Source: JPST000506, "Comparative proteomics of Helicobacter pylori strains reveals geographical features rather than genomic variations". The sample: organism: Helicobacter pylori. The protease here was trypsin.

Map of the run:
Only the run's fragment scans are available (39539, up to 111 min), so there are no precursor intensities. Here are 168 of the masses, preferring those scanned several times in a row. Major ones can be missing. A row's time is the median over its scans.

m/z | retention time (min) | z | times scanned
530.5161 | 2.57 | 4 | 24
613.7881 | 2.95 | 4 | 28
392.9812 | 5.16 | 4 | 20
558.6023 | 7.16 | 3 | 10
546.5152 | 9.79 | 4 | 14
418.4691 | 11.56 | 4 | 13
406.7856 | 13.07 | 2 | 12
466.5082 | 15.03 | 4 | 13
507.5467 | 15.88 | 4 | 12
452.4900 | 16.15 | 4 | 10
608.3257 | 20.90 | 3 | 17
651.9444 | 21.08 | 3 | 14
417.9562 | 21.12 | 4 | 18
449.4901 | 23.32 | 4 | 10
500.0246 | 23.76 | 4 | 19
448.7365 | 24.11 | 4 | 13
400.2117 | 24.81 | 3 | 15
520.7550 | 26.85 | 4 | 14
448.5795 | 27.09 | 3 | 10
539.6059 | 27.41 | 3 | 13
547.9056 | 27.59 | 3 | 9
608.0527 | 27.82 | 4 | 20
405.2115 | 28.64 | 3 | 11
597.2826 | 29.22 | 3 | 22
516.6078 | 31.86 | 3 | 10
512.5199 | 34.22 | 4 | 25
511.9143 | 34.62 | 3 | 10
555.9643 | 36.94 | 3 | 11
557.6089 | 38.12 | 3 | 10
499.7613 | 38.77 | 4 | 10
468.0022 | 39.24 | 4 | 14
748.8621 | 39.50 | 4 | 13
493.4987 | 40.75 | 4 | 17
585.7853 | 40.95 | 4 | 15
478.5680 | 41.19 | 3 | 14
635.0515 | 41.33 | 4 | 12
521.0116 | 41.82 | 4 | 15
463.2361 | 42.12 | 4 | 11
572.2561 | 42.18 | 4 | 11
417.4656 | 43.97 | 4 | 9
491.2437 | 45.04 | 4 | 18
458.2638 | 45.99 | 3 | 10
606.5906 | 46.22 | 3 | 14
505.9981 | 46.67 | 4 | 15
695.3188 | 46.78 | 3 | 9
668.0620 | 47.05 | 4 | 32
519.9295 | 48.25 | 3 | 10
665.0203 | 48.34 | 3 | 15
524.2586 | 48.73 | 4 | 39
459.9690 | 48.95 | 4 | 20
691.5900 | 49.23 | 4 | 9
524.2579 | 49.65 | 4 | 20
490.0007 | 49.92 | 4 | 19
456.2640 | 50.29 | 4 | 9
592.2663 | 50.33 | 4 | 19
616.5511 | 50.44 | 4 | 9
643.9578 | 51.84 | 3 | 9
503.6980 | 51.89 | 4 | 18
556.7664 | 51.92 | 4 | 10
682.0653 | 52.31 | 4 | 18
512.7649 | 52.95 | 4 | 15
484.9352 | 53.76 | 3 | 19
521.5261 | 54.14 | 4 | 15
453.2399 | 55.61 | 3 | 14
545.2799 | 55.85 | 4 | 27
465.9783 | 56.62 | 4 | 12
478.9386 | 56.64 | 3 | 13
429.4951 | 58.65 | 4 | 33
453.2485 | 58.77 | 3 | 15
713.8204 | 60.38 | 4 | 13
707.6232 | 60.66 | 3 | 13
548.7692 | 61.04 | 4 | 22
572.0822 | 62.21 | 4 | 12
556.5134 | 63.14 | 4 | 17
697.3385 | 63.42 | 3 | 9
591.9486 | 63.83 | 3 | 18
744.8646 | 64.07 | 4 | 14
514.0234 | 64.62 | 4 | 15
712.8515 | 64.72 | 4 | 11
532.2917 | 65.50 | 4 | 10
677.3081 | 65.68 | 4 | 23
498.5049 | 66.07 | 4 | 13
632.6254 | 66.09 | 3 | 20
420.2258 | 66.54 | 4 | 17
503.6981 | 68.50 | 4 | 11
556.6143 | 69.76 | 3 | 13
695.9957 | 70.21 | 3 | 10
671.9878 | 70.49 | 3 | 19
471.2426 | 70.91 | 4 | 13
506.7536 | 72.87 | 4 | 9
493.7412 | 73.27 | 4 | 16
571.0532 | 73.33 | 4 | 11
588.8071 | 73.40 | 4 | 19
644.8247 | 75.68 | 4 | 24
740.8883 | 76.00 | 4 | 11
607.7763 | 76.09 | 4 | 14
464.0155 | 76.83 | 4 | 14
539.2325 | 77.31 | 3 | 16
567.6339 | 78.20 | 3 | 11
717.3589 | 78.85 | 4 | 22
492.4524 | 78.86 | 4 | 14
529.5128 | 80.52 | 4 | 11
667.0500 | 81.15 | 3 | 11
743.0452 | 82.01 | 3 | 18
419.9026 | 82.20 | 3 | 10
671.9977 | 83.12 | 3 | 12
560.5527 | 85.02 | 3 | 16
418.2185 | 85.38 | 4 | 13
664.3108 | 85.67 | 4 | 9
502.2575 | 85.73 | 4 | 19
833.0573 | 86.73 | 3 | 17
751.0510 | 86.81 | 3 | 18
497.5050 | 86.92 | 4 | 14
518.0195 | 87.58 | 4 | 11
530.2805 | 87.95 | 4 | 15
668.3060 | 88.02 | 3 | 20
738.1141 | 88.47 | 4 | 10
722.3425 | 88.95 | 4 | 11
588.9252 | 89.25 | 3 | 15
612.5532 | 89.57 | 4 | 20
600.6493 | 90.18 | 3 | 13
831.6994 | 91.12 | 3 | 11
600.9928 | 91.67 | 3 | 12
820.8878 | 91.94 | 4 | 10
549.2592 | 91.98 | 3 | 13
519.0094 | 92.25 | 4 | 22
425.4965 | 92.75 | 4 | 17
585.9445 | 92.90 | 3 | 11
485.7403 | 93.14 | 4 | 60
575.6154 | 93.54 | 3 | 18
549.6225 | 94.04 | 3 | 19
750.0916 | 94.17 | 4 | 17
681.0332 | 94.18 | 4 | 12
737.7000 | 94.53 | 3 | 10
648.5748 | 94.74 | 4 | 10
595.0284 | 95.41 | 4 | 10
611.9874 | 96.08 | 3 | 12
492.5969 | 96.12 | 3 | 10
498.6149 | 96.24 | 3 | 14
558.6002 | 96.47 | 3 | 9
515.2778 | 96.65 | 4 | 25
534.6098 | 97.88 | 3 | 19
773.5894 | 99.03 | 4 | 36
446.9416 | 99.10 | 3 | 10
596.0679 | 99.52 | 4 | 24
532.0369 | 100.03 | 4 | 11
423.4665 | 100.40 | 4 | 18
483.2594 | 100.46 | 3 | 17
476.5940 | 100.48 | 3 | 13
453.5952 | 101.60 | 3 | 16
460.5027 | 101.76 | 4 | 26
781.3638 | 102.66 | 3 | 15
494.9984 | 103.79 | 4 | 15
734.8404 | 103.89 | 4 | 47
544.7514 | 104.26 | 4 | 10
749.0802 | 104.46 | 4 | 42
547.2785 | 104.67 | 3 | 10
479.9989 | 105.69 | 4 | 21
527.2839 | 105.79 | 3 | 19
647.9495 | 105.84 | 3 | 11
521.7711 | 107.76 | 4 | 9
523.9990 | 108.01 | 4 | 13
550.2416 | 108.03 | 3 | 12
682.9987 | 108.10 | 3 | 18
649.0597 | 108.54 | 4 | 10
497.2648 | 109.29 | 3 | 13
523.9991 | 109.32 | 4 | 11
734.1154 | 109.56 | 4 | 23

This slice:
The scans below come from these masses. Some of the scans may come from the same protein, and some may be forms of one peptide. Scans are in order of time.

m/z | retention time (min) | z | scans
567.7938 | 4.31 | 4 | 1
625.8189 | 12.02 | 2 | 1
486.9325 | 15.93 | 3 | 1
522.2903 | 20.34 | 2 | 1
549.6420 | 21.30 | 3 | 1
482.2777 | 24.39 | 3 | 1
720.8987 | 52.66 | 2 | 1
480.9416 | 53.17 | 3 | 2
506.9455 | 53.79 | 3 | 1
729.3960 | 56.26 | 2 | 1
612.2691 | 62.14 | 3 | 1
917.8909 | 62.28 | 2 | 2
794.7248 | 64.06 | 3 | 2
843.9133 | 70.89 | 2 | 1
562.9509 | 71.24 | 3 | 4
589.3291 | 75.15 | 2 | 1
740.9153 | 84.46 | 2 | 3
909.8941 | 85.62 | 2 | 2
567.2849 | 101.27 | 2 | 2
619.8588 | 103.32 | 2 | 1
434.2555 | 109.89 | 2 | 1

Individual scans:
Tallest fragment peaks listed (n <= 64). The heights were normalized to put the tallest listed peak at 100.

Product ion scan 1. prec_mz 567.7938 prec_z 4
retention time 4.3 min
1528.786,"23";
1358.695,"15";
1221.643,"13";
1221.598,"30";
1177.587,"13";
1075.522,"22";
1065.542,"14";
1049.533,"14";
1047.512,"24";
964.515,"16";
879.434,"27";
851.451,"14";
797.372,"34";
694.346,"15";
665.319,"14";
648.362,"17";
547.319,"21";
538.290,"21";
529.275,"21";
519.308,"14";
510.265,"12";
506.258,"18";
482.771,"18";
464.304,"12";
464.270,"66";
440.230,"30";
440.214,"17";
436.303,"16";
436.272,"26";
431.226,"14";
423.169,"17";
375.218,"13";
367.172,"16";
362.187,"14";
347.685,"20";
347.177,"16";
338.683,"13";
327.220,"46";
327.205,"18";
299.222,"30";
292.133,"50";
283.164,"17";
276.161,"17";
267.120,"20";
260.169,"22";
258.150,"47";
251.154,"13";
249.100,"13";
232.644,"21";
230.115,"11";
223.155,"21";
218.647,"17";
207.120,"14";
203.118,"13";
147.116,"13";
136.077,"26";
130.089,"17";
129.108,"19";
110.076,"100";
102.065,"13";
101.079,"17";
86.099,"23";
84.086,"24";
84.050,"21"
Putative peptide: RVAHTEAGGITQHIGAYMVEK, 99%
Source protein: Translation initiation factor IF-2 (infB, P55972)
Identified fragments: 147.12 is y1 | 276.16 is y2 | 375.22 is y3 | 506.26 is y4 | 797.37 is y7 | 1047.51 is y9 | 327.22 is b3 | 464.27 is b4 | 232.64 is b4^2 | 283.16 is b5^2 | 694.35 is b6 | 347.69 is b6^2 | 879.43 is b9 | 440.23 is b9^2 | 1221.64 is b12 | 1358.70 is b13 | 1528.79 is b15 | 510.27 is b15^3 | 130.09 is y1-NH3 | 258.15 is y2-H2O | 362.19 is y6-NH3^2 | 547.32 is b5-H2O | 338.68 is b6-H2O^2 | 431.23 is b9-H2O^2 | 1075.52 is b11-H2O | 538.29 is b11-H2O^2 | 299.22 is a3 | 436.27 is a4 | 851.45 is a9 | 223.16 is int. HI-CO | 230.12 is int. TQ | 251.15 is int. HI | 292.13 is int. GAY | 367.17 is int. TQH | 423.17 is int. GAYM | 86.10 is immonium L/I | 136.08 is immonium Y

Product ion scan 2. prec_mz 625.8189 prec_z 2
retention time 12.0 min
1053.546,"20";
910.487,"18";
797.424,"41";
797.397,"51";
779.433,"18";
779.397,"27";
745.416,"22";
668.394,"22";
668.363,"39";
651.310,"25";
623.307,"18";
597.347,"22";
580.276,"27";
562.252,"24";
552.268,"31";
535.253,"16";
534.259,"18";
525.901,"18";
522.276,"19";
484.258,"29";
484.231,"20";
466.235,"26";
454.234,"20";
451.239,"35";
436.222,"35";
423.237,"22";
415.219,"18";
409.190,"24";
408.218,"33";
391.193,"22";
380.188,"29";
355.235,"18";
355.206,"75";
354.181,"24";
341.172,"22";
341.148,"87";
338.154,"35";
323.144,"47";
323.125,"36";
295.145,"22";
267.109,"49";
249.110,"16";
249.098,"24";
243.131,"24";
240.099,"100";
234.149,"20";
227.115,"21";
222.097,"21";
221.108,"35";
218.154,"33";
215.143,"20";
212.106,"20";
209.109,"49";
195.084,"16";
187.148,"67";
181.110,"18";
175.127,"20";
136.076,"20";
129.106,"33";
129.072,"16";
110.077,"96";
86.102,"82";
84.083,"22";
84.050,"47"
Putative peptide: (pyro)-QQTIEALEHAK, 99%
Source protein: Translation initiation factor IF-2 (infB, P55972)
Identified fragments: 218.15 is y2 | 355.21 is y3 | 484.26 is y4 | 597.35 is y5 | 668.36 is y6 | 797.42 is y7 | 910.49 is y8 | 240.10 is b2 | 341.15 is b3 | 454.23 is b4 | 129.11 is y1-H2O | 466.24 is y4-H2O | 779.40 is y7-H2O | 222.10 is b2-H2O | 323.14 is b3-H2O | 436.22 is b4-H2O | 212.11 is a2 | 338.15 is int. EHA | 415.22 is int. TIEA | 451.24 is int. ALEH | 84.08 is immonium K-NH3

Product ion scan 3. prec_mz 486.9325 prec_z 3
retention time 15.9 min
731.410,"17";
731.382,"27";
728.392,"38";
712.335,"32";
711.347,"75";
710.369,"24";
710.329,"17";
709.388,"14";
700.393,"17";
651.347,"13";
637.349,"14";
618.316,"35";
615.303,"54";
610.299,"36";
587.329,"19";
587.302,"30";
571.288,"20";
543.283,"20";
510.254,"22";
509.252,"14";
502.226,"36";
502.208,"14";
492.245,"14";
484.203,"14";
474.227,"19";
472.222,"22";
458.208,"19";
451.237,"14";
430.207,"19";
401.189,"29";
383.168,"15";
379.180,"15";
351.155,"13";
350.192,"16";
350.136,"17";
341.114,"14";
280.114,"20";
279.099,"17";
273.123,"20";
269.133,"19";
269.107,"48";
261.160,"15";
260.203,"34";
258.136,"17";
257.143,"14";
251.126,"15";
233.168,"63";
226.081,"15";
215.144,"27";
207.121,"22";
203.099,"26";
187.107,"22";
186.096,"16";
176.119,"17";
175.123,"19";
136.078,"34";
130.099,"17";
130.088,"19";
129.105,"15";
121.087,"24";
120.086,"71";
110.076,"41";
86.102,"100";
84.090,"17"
Putative peptide: ERDTIILENDLK, 99%
Source protein: a variant or close relative of Endonuclease MutS2 (mutS2, O25338)
Identified fragments: 260.20 is y2 | 618.32 is y5 | 731.38 is y6 | 587.33 is y10^2 | 401.19 is b3 | 502.23 is b4 | 615.30 is b5 | 728.39 is b6 | 129.11 is y1-H2O | 130.09 is y1-NH3 | 472.22 is y4-NH3 | 269.13 is b2-NH3 | 383.17 is b3-H2O | 484.20 is b4-H2O | 710.37 is b6-H2O | 711.35 is b6-NH3 | 474.23 is a4 | 700.39 is a6

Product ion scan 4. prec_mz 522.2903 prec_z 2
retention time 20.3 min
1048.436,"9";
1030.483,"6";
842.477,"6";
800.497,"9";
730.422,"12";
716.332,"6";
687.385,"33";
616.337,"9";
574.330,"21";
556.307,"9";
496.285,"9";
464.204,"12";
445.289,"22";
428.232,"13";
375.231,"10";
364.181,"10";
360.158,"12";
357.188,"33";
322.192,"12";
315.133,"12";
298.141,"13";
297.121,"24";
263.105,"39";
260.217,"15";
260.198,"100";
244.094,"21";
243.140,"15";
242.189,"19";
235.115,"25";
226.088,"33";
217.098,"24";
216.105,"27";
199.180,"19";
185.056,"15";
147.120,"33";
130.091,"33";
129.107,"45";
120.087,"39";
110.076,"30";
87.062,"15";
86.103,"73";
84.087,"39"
Putative peptide: NELLENALK, 99%
Source protein: a variant or close relative of Endonuclease MutS2 (mutS2, O25338)
Identified fragments: 147.12 is y1 | 260.20 is y2 | 445.29 is y4 | 574.33 is y5 | 687.39 is y6 | 800.50 is y7 | 244.09 is b2 | 357.19 is b3 | 130.09 is y1-NH3 | 242.19 is y2-H2O | 556.31 is y5-H2O | 226.09 is b2-H2O | 216.11 is a2 | 297.12 is int. ENA-H2O | 315.13 is int. ENA

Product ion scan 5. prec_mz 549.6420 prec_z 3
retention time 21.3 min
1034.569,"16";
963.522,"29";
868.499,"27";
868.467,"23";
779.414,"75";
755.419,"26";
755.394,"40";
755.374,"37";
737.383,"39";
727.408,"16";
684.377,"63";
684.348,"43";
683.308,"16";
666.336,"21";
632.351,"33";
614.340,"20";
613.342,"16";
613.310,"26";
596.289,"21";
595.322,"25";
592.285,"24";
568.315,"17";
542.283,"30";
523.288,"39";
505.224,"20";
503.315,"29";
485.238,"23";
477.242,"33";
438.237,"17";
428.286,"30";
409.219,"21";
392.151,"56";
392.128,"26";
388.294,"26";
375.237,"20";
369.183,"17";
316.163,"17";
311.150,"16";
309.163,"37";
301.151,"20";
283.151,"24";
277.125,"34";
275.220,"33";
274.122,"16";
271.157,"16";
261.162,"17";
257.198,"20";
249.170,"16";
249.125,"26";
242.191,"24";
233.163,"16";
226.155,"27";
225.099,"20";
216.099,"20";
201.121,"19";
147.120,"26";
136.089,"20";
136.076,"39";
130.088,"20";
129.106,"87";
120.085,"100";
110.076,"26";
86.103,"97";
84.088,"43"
Putative peptide: KPTQSAAAIFEDIKK, 99%
Source protein: Translation initiation factor IF-2 (infB, P55972)
Identified fragments: 388.29 is y3 | 503.32 is y4 | 632.35 is y5 | 779.41 is y6 | 963.52 is y8 | 1034.57 is y9 | 226.16 is b2 | 542.28 is b5 | 613.34 is b6 | 684.38 is b7 | 755.39 is b8 | 868.50 is b9 | 130.09 is y1-NH3 | 257.20 is y2-H2O | 614.34 is y5-H2O | 438.24 is b4-NH3 | 595.32 is b6-H2O | 596.29 is b6-NH3 | 666.34 is b7-H2O | 737.38 is b8-H2O | 369.18 is b8-H2O^2 | 727.41 is a8 | 301.15 is int. SAAA | 485.24 is int. PTQSA | 505.22 is int. IFED

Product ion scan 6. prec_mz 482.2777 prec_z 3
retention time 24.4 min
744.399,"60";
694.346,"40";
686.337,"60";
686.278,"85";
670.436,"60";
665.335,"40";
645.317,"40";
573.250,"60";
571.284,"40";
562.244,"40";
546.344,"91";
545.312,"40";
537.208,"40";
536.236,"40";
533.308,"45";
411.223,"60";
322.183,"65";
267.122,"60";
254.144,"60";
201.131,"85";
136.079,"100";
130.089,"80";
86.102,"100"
Putative peptide: unassigned

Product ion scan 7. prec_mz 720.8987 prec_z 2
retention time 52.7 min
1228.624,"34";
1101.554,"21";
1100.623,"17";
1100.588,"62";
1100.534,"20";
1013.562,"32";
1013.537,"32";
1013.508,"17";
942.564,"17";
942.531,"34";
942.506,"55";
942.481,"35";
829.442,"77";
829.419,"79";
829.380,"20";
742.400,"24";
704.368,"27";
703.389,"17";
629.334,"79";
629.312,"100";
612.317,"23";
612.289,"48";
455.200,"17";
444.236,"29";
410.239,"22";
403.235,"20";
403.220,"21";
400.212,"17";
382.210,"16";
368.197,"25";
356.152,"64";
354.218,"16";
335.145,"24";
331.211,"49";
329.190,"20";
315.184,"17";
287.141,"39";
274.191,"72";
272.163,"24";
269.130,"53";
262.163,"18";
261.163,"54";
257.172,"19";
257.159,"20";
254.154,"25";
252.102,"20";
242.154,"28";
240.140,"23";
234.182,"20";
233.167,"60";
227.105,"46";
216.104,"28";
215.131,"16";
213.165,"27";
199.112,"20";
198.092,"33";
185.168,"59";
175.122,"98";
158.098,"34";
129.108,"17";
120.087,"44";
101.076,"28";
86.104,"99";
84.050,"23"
Putative peptide: VIQSAISIPEEVR, 99%
Source protein: a variant or close relative of Translation initiation factor IF-2 (infB, P55972)
Identified fragments: 175.12 is y1 | 274.19 is y2 | 403.24 is y3 | 629.33 is y5 | 742.40 is y6 | 829.44 is y7 | 942.53 is y8 | 1013.56 is y9 | 1100.59 is y10 | 1228.62 is y11 | 213.17 is b2 | 158.10 is y1-NH3 | 257.16 is y2-NH3 | 612.29 is y5-NH3 | 410.24 is b4-H2O | 185.17 is a2 | 254.15 is int. SAI-H2O | 269.13 is int. QSA-H2O | 272.16 is int. SAI | 287.14 is int. QSA | 356.15 is int. PEE

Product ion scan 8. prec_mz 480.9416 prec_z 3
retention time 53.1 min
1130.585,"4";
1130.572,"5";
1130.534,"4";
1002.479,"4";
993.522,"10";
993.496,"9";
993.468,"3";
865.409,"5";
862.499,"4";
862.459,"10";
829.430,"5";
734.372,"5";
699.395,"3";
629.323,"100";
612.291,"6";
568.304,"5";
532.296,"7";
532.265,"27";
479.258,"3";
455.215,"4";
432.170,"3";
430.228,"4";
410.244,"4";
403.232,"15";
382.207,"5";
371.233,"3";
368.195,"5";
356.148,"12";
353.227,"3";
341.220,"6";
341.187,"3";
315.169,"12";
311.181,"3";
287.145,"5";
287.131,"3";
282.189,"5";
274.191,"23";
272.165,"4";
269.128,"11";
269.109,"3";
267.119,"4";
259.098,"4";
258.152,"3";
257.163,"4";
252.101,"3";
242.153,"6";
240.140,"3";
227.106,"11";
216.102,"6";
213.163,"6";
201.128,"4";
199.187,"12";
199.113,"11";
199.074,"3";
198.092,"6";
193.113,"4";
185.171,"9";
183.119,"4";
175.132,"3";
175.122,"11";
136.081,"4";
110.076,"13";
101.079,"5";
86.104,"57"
Same neutral mass as scan 7, at another charge and at about the same time. Shared peaks include that scan's b2, y1, y2, y3, y5 and y7.
Putative peptide: VIQSAISIPEEVR, 99%
Source protein: a variant or close relative of Translation initiation factor IF-2 (infB, P55972)
Identified fragments: 175.12 is y1 | 274.19 is y2 | 403.23 is y3 | 532.27 is y4 | 629.32 is y5 | 315.17 is y5^2 | 829.43 is y7 | 213.16 is b2 | 341.22 is b3 | 699.40 is b7 | 257.16 is y2-NH3 | 193.11 is y3-H2O^2 | 612.29 is y5-NH3 | 410.24 is b4-H2O | 185.17 is a2 | 198.09 is int. QS-H2O | 199.11 is int. PE-CO | 201.13 is int. IS | 216.10 is int. QS | 227.11 is int. PE | 242.15 is int. IQ | 259.10 is int. EE | 272.17 is int. SAI | 356.15 is int. PEE | 455.22 is int. PEEV

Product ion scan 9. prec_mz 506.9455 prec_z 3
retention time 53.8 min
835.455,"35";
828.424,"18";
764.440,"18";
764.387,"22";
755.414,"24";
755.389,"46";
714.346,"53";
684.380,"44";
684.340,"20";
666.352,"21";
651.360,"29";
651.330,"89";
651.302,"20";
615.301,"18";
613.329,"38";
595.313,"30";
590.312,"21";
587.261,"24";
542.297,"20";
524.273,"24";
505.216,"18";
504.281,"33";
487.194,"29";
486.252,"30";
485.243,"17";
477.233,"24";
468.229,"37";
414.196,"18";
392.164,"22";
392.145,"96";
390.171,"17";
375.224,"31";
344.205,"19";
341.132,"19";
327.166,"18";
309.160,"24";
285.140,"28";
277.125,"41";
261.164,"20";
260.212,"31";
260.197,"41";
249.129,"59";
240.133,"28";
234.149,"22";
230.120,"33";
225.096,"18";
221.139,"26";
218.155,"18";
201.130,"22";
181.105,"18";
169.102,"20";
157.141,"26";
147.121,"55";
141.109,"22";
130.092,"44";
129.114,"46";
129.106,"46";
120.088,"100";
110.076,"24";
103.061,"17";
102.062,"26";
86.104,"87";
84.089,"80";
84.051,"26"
Against scan 5, the neutral mass is about 128.09 Da lighter. Recurring here: that scan's b6 and b7. Shifted by that mass: scan 5's y3 to 260.20 (y2 here), y4 to 375.22 (y3 here), y6 to 651.33 (y5 here).
Putative peptide: KPTQSAAAIFEDIK, 99%
Source protein: Translation initiation factor IF-2 (infB, P55972)
Identified fragments: 260.20 is y2 | 375.22 is y3 | 504.28 is y4 | 651.33 is y5 | 764.44 is y6 | 835.46 is y7 | 542.30 is b5 | 613.33 is b6 | 684.38 is b7 | 755.41 is b8 | 129.11 is y1-H2O | 486.25 is y4-H2O | 524.27 is b5-H2O | 595.31 is b6-H2O | 666.35 is b7-H2O | 309.16 is int. PTQ-H2O | 327.17 is int. PTQ | 392.15 is int. FED | 414.20 is int. PTQS | 485.24 is int. PTQSA

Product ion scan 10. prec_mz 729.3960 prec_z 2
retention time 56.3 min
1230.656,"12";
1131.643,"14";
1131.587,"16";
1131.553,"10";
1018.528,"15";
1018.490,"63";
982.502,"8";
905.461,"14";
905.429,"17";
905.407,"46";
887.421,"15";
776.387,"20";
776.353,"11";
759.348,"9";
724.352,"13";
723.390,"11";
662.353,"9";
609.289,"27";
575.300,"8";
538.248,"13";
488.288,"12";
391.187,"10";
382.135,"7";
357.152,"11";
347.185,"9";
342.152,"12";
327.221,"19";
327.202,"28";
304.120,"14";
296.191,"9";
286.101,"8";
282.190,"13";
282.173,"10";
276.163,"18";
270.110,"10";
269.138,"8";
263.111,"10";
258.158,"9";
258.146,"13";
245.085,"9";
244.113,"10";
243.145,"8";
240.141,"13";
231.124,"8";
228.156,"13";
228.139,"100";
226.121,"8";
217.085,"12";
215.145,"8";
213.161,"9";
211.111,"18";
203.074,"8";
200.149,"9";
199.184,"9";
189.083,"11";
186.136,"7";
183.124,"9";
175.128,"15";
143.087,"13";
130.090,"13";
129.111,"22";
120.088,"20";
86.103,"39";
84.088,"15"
Putative peptide: LNVLIENSSALER, 99%
Source protein: Endonuclease MutS2 (mutS2, O25338)
Identified fragments: 488.29 is y4 | 575.30 is y5 | 662.35 is y6 | 776.39 is y7 | 905.43 is y8 | 1018.53 is y9 | 1131.59 is y10 | 1230.66 is y11 | 228.14 is b2 | 327.20 is b3 | 759.35 is y7-NH3 | 887.42 is y8-H2O | 211.11 is b2-NH3 | 129.11 is immonium R

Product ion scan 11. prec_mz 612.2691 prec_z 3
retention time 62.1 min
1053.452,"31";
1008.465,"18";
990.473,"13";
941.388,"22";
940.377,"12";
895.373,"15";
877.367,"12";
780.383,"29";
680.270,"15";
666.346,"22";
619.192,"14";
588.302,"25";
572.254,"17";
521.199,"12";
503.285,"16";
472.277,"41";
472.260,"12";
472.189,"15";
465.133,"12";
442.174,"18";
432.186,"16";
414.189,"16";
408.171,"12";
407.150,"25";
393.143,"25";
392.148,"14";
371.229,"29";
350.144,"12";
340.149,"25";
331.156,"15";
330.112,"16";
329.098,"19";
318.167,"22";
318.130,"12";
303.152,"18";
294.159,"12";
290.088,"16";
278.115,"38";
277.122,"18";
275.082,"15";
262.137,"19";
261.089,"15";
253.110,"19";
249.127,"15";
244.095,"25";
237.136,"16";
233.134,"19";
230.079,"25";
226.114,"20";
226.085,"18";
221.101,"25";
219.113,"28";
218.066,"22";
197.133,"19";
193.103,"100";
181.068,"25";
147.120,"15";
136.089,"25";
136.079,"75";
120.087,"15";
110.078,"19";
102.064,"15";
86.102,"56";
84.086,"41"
Putative peptide: GYEC(cam)GIM(ox)LDNYNEIK, 99%
Source protein: Translation initiation factor IF-2 (infB, P55972)
Identified fragments: 503.29 is y4 | 666.35 is y5 | 780.38 is y6 | 1008.47 is y8 | 221.10 is b2 | 350.14 is b3 | 680.27 is b6 | 940.38 is b8 | 371.23 is y3-H2O | 990.47 is y8-H2O | 193.10 is a2 | 393.14 is int. DNY | 407.15 is int. YNE | 521.20 is int. NYNE | 136.08 is immonium Y

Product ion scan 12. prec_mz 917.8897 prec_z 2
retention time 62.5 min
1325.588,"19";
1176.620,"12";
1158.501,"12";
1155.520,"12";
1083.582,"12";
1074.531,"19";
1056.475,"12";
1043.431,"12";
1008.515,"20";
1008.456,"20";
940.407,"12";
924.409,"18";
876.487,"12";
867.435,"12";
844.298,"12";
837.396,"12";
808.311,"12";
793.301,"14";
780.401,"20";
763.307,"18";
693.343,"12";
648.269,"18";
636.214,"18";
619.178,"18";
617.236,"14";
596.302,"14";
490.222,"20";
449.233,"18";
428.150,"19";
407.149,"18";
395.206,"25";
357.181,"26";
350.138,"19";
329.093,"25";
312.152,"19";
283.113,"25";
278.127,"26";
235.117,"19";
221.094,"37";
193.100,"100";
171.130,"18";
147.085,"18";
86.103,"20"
Same neutral mass as scan 11, at another charge and at about the same time. Recurring here: that scan's b2, b3 and y6.
Putative peptide: GYEC(cam)GIM(ox)LDNYNEIK, 99%
Source protein: Translation initiation factor IF-2 (infB, P55972)
Identified fragments: 780.40 is y6 | 1008.52 is y8 | 1155.52 is y9 | 221.09 is b2 | 350.14 is b3 | 940.41 is b8 | 763.31 is b7-CH4SO | 193.10 is a2 | 357.18 is int. NEI

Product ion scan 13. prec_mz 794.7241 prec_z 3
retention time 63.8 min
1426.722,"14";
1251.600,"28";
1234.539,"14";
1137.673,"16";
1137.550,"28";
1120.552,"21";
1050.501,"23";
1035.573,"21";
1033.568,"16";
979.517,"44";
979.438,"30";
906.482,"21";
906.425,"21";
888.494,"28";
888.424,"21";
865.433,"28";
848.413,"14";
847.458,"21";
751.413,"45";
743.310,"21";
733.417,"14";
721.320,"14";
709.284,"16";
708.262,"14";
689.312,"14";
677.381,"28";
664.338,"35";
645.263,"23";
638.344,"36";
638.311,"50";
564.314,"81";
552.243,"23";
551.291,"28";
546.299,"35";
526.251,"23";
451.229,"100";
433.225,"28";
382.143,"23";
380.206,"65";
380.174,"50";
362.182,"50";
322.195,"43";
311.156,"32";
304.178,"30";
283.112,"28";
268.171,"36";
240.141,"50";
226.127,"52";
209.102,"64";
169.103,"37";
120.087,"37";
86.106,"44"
Putative peptide: EIHAIINDPQNSANNISTFAGR, 99%
Source protein: Endonuclease MutS2 (mutS2, O25338)
Identified fragments: 551.29 is y5 | 638.31 is y6 | 751.41 is y7 | 865.43 is y8 | 433.23 is y8^2 | 979.52 is y9 | 1050.50 is y10 | 1137.55 is y11 | 1251.60 is y12 | 380.21 is b3 | 451.23 is b4 | 226.13 is b4^2 | 564.31 is b5 | 677.38 is b6 | 906.48 is b8 | 311.16 is y6-NH3^2 | 733.42 is y7-H2O | 847.46 is y8-H2O | 848.41 is y8-NH3 | 1120.55 is y11-NH3 | 1234.54 is y12-NH3 | 362.18 is b3-H2O | 546.30 is b5-H2O | 888.42 is b8-H2O | 209.10 is int. HA

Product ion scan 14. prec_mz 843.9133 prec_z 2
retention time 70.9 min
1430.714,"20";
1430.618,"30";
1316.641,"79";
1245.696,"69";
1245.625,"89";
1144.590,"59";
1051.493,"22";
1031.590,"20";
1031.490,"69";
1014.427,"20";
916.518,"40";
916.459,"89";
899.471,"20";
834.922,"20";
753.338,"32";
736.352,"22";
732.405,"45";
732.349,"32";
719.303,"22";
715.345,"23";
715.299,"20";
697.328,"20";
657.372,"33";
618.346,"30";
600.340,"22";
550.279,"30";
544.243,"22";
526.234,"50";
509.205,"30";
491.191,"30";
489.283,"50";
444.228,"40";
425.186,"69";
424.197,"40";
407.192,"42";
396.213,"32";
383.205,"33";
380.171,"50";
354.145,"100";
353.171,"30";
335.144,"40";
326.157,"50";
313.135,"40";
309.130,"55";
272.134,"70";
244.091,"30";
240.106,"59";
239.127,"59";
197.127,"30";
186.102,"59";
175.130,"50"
Putative peptide: QGANATLDALNESLNR, 99%
Source protein: Endonuclease MutS2 (mutS2, O25338)
Identified fragments: 489.28 is y4 | 732.35 is y6 | 916.46 is y8 | 1031.49 is y9 | 1144.59 is y10 | 1245.63 is y11 | 1316.64 is y12 | 1430.71 is y13 | 272.13 is y2-NH3 | 715.35 is y6-NH3 | 899.47 is y8-NH3 | 240.11 is b3-NH3 | 354.15 is b4-NH3 | 424.20 is b5-H2O | 425.19 is b5-NH3 | 526.23 is b6-NH3 | 753.34 is b8-H2O | 1051.49 is b11-H2O | 834.92 is parent-H2O^2 | 244.09 is int. NE

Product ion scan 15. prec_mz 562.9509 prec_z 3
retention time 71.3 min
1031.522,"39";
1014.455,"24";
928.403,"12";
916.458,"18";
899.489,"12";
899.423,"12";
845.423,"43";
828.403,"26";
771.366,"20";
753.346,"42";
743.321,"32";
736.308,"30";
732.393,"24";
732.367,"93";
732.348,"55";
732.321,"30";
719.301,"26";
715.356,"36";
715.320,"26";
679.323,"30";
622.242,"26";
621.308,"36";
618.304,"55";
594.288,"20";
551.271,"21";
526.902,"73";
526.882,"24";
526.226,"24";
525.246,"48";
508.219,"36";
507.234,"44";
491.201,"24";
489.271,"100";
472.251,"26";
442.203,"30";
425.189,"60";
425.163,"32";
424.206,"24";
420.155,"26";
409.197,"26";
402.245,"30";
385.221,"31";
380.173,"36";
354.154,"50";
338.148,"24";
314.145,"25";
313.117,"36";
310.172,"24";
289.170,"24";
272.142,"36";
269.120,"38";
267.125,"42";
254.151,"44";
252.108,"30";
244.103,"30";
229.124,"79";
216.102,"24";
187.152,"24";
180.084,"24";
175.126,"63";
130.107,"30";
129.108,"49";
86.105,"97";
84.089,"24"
Putative peptide: QGANATLDALNESLNR, 99%
Source protein: Endonuclease MutS2 (mutS2, O25338)
Identified fragments: 289.17 is y2 | 402.25 is y3 | 489.27 is y4 | 618.30 is y5 | 732.37 is y6 | 845.42 is y7 | 916.46 is y8 | 1031.52 is y9 | 442.20 is b5 | 771.37 is b8 | 272.14 is y2-NH3 | 385.22 is y3-NH3 | 472.25 is y4-NH3 | 715.32 is y6-NH3 | 828.40 is y7-NH3 | 899.49 is y8-NH3 | 1014.46 is y9-NH3 | 507.23 is y9-H2O^2 | 354.15 is b4-NH3 | 424.21 is b5-H2O | 425.19 is b5-NH3 | 525.25 is b6-H2O | 526.23 is b6-NH3 | 753.35 is b8-H2O | 229.12 is a3 | 314.15 is int. GANA

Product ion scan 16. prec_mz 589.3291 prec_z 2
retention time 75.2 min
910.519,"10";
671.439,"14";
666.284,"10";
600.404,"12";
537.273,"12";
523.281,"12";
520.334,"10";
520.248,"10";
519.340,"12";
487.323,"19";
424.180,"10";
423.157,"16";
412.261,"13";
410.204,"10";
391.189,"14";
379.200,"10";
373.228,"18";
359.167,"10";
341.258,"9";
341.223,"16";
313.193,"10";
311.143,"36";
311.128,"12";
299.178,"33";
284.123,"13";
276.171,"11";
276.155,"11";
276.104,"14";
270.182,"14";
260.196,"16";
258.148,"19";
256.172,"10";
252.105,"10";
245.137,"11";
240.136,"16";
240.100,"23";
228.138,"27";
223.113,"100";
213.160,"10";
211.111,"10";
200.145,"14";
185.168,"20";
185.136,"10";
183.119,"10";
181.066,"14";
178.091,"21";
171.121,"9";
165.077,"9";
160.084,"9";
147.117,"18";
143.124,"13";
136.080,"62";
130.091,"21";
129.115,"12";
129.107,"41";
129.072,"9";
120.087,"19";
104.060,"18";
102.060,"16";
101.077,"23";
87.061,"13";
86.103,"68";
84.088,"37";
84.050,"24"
Putative peptide: SYQQALNILK, 50%; alternatively SYQQALNLLK, 50%
Source protein: Endonuclease MutS2 (mutS2, O25338)
Identified fragments (top candidate): 260.20 is y2 | 487.32 is y4 | 600.40 is y5 | 671.44 is y6 | 910.52 is y8-NH3

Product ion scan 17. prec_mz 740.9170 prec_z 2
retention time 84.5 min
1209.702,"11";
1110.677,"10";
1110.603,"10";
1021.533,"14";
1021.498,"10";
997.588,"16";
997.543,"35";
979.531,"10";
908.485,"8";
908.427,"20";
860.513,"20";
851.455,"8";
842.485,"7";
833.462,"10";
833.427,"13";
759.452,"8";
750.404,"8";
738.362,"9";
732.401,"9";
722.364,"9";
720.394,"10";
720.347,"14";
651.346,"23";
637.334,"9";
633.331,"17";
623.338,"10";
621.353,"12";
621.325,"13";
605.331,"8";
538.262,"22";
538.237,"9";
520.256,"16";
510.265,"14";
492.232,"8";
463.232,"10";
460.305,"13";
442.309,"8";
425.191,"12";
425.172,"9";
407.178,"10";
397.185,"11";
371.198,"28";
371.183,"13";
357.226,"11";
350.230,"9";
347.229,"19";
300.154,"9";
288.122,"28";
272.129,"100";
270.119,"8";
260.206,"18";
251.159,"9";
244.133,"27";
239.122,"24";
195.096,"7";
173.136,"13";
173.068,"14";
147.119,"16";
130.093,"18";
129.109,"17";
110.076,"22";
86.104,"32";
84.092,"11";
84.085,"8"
Putative peptide: DGVVIHTGEILSLK, 99%
Source protein: Translation initiation factor IF-2 (infB, P55972)
Identified fragments: 260.21 is y2 | 347.23 is y3 | 460.31 is y4 | 759.45 is y7 | 860.51 is y8 | 997.59 is y9 | 1110.68 is y10 | 1209.70 is y11 | 272.13 is b3 | 371.20 is b4 | 621.33 is b6 | 722.36 is b7 | 908.43 is b9 | 1021.53 is b10 | 442.31 is y4-H2O | 842.49 is y8-H2O | 979.53 is y9-H2O | 244.13 is a3 | 732.40 is parent-NH3^2 | 288.12 is int. TGE | 300.15 is int. GEI | 425.17 is int. HTGE

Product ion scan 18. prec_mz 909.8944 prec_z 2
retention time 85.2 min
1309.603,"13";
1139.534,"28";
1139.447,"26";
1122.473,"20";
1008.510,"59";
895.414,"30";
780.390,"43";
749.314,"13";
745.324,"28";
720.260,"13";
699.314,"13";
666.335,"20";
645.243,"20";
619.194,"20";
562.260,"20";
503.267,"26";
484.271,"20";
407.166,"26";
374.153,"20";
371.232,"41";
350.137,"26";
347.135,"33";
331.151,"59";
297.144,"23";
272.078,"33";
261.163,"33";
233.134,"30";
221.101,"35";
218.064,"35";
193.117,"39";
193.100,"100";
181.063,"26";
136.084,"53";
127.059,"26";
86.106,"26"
Against scan 12, this peptide measures about 15.99 Da lighter. Shared peaks include scan 12's b2, b3, y6 and y8. Moved by the same mass: that scan's y9 to 1139.53.
Putative peptide: GYEC(cam)GIMLDNYNEIK, 99%
Source protein: Translation initiation factor IF-2 (infB, P55972)
Identified fragments: 503.27 is y4 | 666.34 is y5 | 780.39 is y6 | 895.41 is y7 | 1008.51 is y8 | 1139.53 is y9 | 1309.60 is y11 | 221.10 is b2 | 350.14 is b3 | 371.23 is y3-H2O | 1122.47 is y9-NH3 | 193.10 is a2

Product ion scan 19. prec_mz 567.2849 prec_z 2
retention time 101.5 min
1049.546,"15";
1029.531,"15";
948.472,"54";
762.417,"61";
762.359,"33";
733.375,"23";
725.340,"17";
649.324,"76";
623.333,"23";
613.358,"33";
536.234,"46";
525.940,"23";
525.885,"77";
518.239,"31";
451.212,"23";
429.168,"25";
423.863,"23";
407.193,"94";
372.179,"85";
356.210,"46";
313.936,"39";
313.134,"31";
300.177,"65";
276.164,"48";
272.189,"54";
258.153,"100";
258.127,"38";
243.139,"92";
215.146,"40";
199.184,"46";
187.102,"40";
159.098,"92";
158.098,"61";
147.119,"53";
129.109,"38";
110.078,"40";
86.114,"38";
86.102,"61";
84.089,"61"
Putative peptide: NAWLLEMEK, 65%; alternatively NAWILEMEK, 35%
Source protein: Endonuclease MutS2 (mutS2, O25338)
Identified fragments (top candidate): 276.16 is y2 | 407.19 is y3 | 536.23 is y4 | 649.32 is y5 | 762.42 is y6 | 948.47 is y7 | 372.18 is b3 | 258.15 is y2-H2O | 518.24 is y4-H2O | 158.10 is a2

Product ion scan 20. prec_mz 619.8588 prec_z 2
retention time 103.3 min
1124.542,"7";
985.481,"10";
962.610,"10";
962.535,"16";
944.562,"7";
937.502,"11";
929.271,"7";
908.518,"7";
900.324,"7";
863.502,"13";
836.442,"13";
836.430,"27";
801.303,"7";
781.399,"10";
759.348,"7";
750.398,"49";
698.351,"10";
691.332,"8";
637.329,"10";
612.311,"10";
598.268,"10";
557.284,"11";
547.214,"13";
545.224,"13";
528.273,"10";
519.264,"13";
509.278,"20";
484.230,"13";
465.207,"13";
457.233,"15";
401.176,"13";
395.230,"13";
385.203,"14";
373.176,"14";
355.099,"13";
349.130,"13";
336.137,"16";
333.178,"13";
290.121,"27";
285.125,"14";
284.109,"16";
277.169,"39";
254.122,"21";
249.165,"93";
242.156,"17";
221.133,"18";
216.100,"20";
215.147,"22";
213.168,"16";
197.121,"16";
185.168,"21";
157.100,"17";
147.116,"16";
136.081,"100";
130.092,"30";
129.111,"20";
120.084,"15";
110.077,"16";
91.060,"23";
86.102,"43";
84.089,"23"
Putative peptide: YIVILQNTFK, 99%
Source protein: a variant or close relative of Endonuclease MutS2 (mutS2, O25338)
Identified fragments: 147.12 is y1 | 395.23 is y3 | 509.28 is y4 | 637.33 is y5 | 750.40 is y6 | 863.50 is y7 | 962.54 is y8 | 944.56 is y8-H2O | 136.08 is a1 | 249.17 is a2

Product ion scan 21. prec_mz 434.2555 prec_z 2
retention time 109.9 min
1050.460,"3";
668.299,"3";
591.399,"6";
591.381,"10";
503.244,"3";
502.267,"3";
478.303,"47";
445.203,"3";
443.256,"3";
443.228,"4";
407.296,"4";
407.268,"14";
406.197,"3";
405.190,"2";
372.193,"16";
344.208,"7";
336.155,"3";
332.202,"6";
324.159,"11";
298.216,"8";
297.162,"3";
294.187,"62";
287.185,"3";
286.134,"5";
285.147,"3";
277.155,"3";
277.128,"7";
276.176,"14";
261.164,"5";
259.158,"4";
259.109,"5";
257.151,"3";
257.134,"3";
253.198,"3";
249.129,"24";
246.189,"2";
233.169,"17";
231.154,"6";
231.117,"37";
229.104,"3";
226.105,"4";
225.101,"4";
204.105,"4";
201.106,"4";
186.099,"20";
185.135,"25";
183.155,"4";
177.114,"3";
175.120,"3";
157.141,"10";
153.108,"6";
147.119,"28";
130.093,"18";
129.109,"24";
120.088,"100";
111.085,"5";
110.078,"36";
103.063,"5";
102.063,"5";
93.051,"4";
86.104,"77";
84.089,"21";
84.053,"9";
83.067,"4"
Putative peptide: EFIALFK, 85%; alternatively EFLALFK, 5%
Source protein: Endonuclease MutS2 (mutS2, O25338)
Identified fragments (top candidate): 147.12 is y1 | 294.19 is y2 | 407.27 is y3 | 478.30 is y4 | 591.38 is y5 | 277.13 is b2 | 276.18 is y2-H2O | 277.16 is y2-NH3 | 259.11 is b2-H2O | 372.19 is b3-H2O | 443.23 is b4-H2O | 249.13 is a2 | 298.22 is int. IAL | 332.20 is int. FIA

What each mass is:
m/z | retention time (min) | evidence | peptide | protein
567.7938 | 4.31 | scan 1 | RVAHTEAGGITQHIGAYMVEK | infB
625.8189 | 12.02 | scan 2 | (pyro)-QQTIEALEHAK | infB
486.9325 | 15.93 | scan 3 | ERDTIILENDLK | a variant or close relative of mutS2
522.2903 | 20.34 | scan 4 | NELLENALK | a variant or close relative of mutS2
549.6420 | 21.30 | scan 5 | KPTQSAAAIFEDIKK | infB
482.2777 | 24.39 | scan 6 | unknown | -
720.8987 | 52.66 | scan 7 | VIQSAISIPEEVR | a variant or close relative of infB
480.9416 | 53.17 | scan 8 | VIQSAISIPEEVR | a variant or close relative of infB
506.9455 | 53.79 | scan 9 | KPTQSAAAIFEDIK | infB
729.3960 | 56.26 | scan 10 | LNVLIENSSALER | mutS2
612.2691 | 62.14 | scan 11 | GYEC(cam)GIM(ox)LDNYNEIK | infB
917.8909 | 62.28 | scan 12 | GYEC(cam)GIM(ox)LDNYNEIK | infB
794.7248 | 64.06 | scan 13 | EIHAIINDPQNSANNISTFAGR | mutS2
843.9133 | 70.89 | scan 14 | QGANATLDALNESLNR | mutS2
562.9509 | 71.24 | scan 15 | QGANATLDALNESLNR | mutS2
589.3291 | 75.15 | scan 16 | SYQQALNILK (I or L uncertain) | mutS2
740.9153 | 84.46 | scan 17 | DGVVIHTGEILSLK | infB
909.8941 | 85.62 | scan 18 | GYEC(cam)GIMLDNYNEIK | infB
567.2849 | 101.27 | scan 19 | NAWLLEMEK (I or L uncertain) | mutS2
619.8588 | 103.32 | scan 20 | YIVILQNTFK | a variant or close relative of mutS2
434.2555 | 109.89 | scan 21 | EFIALFK | mutS2

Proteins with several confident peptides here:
- Scans 1, 2, 5, 7, 8, 9, 11, 12, 17 and 18: 7 peptides of Translation initiation factor IF-2 (infB, P55972) or of its close relatives.
- Scans 3, 4, 10, 13, 14, 15, 16, 19, 20 and 21: 9 peptides of Endonuclease MutS2 (mutS2, O25338) or of its close relatives.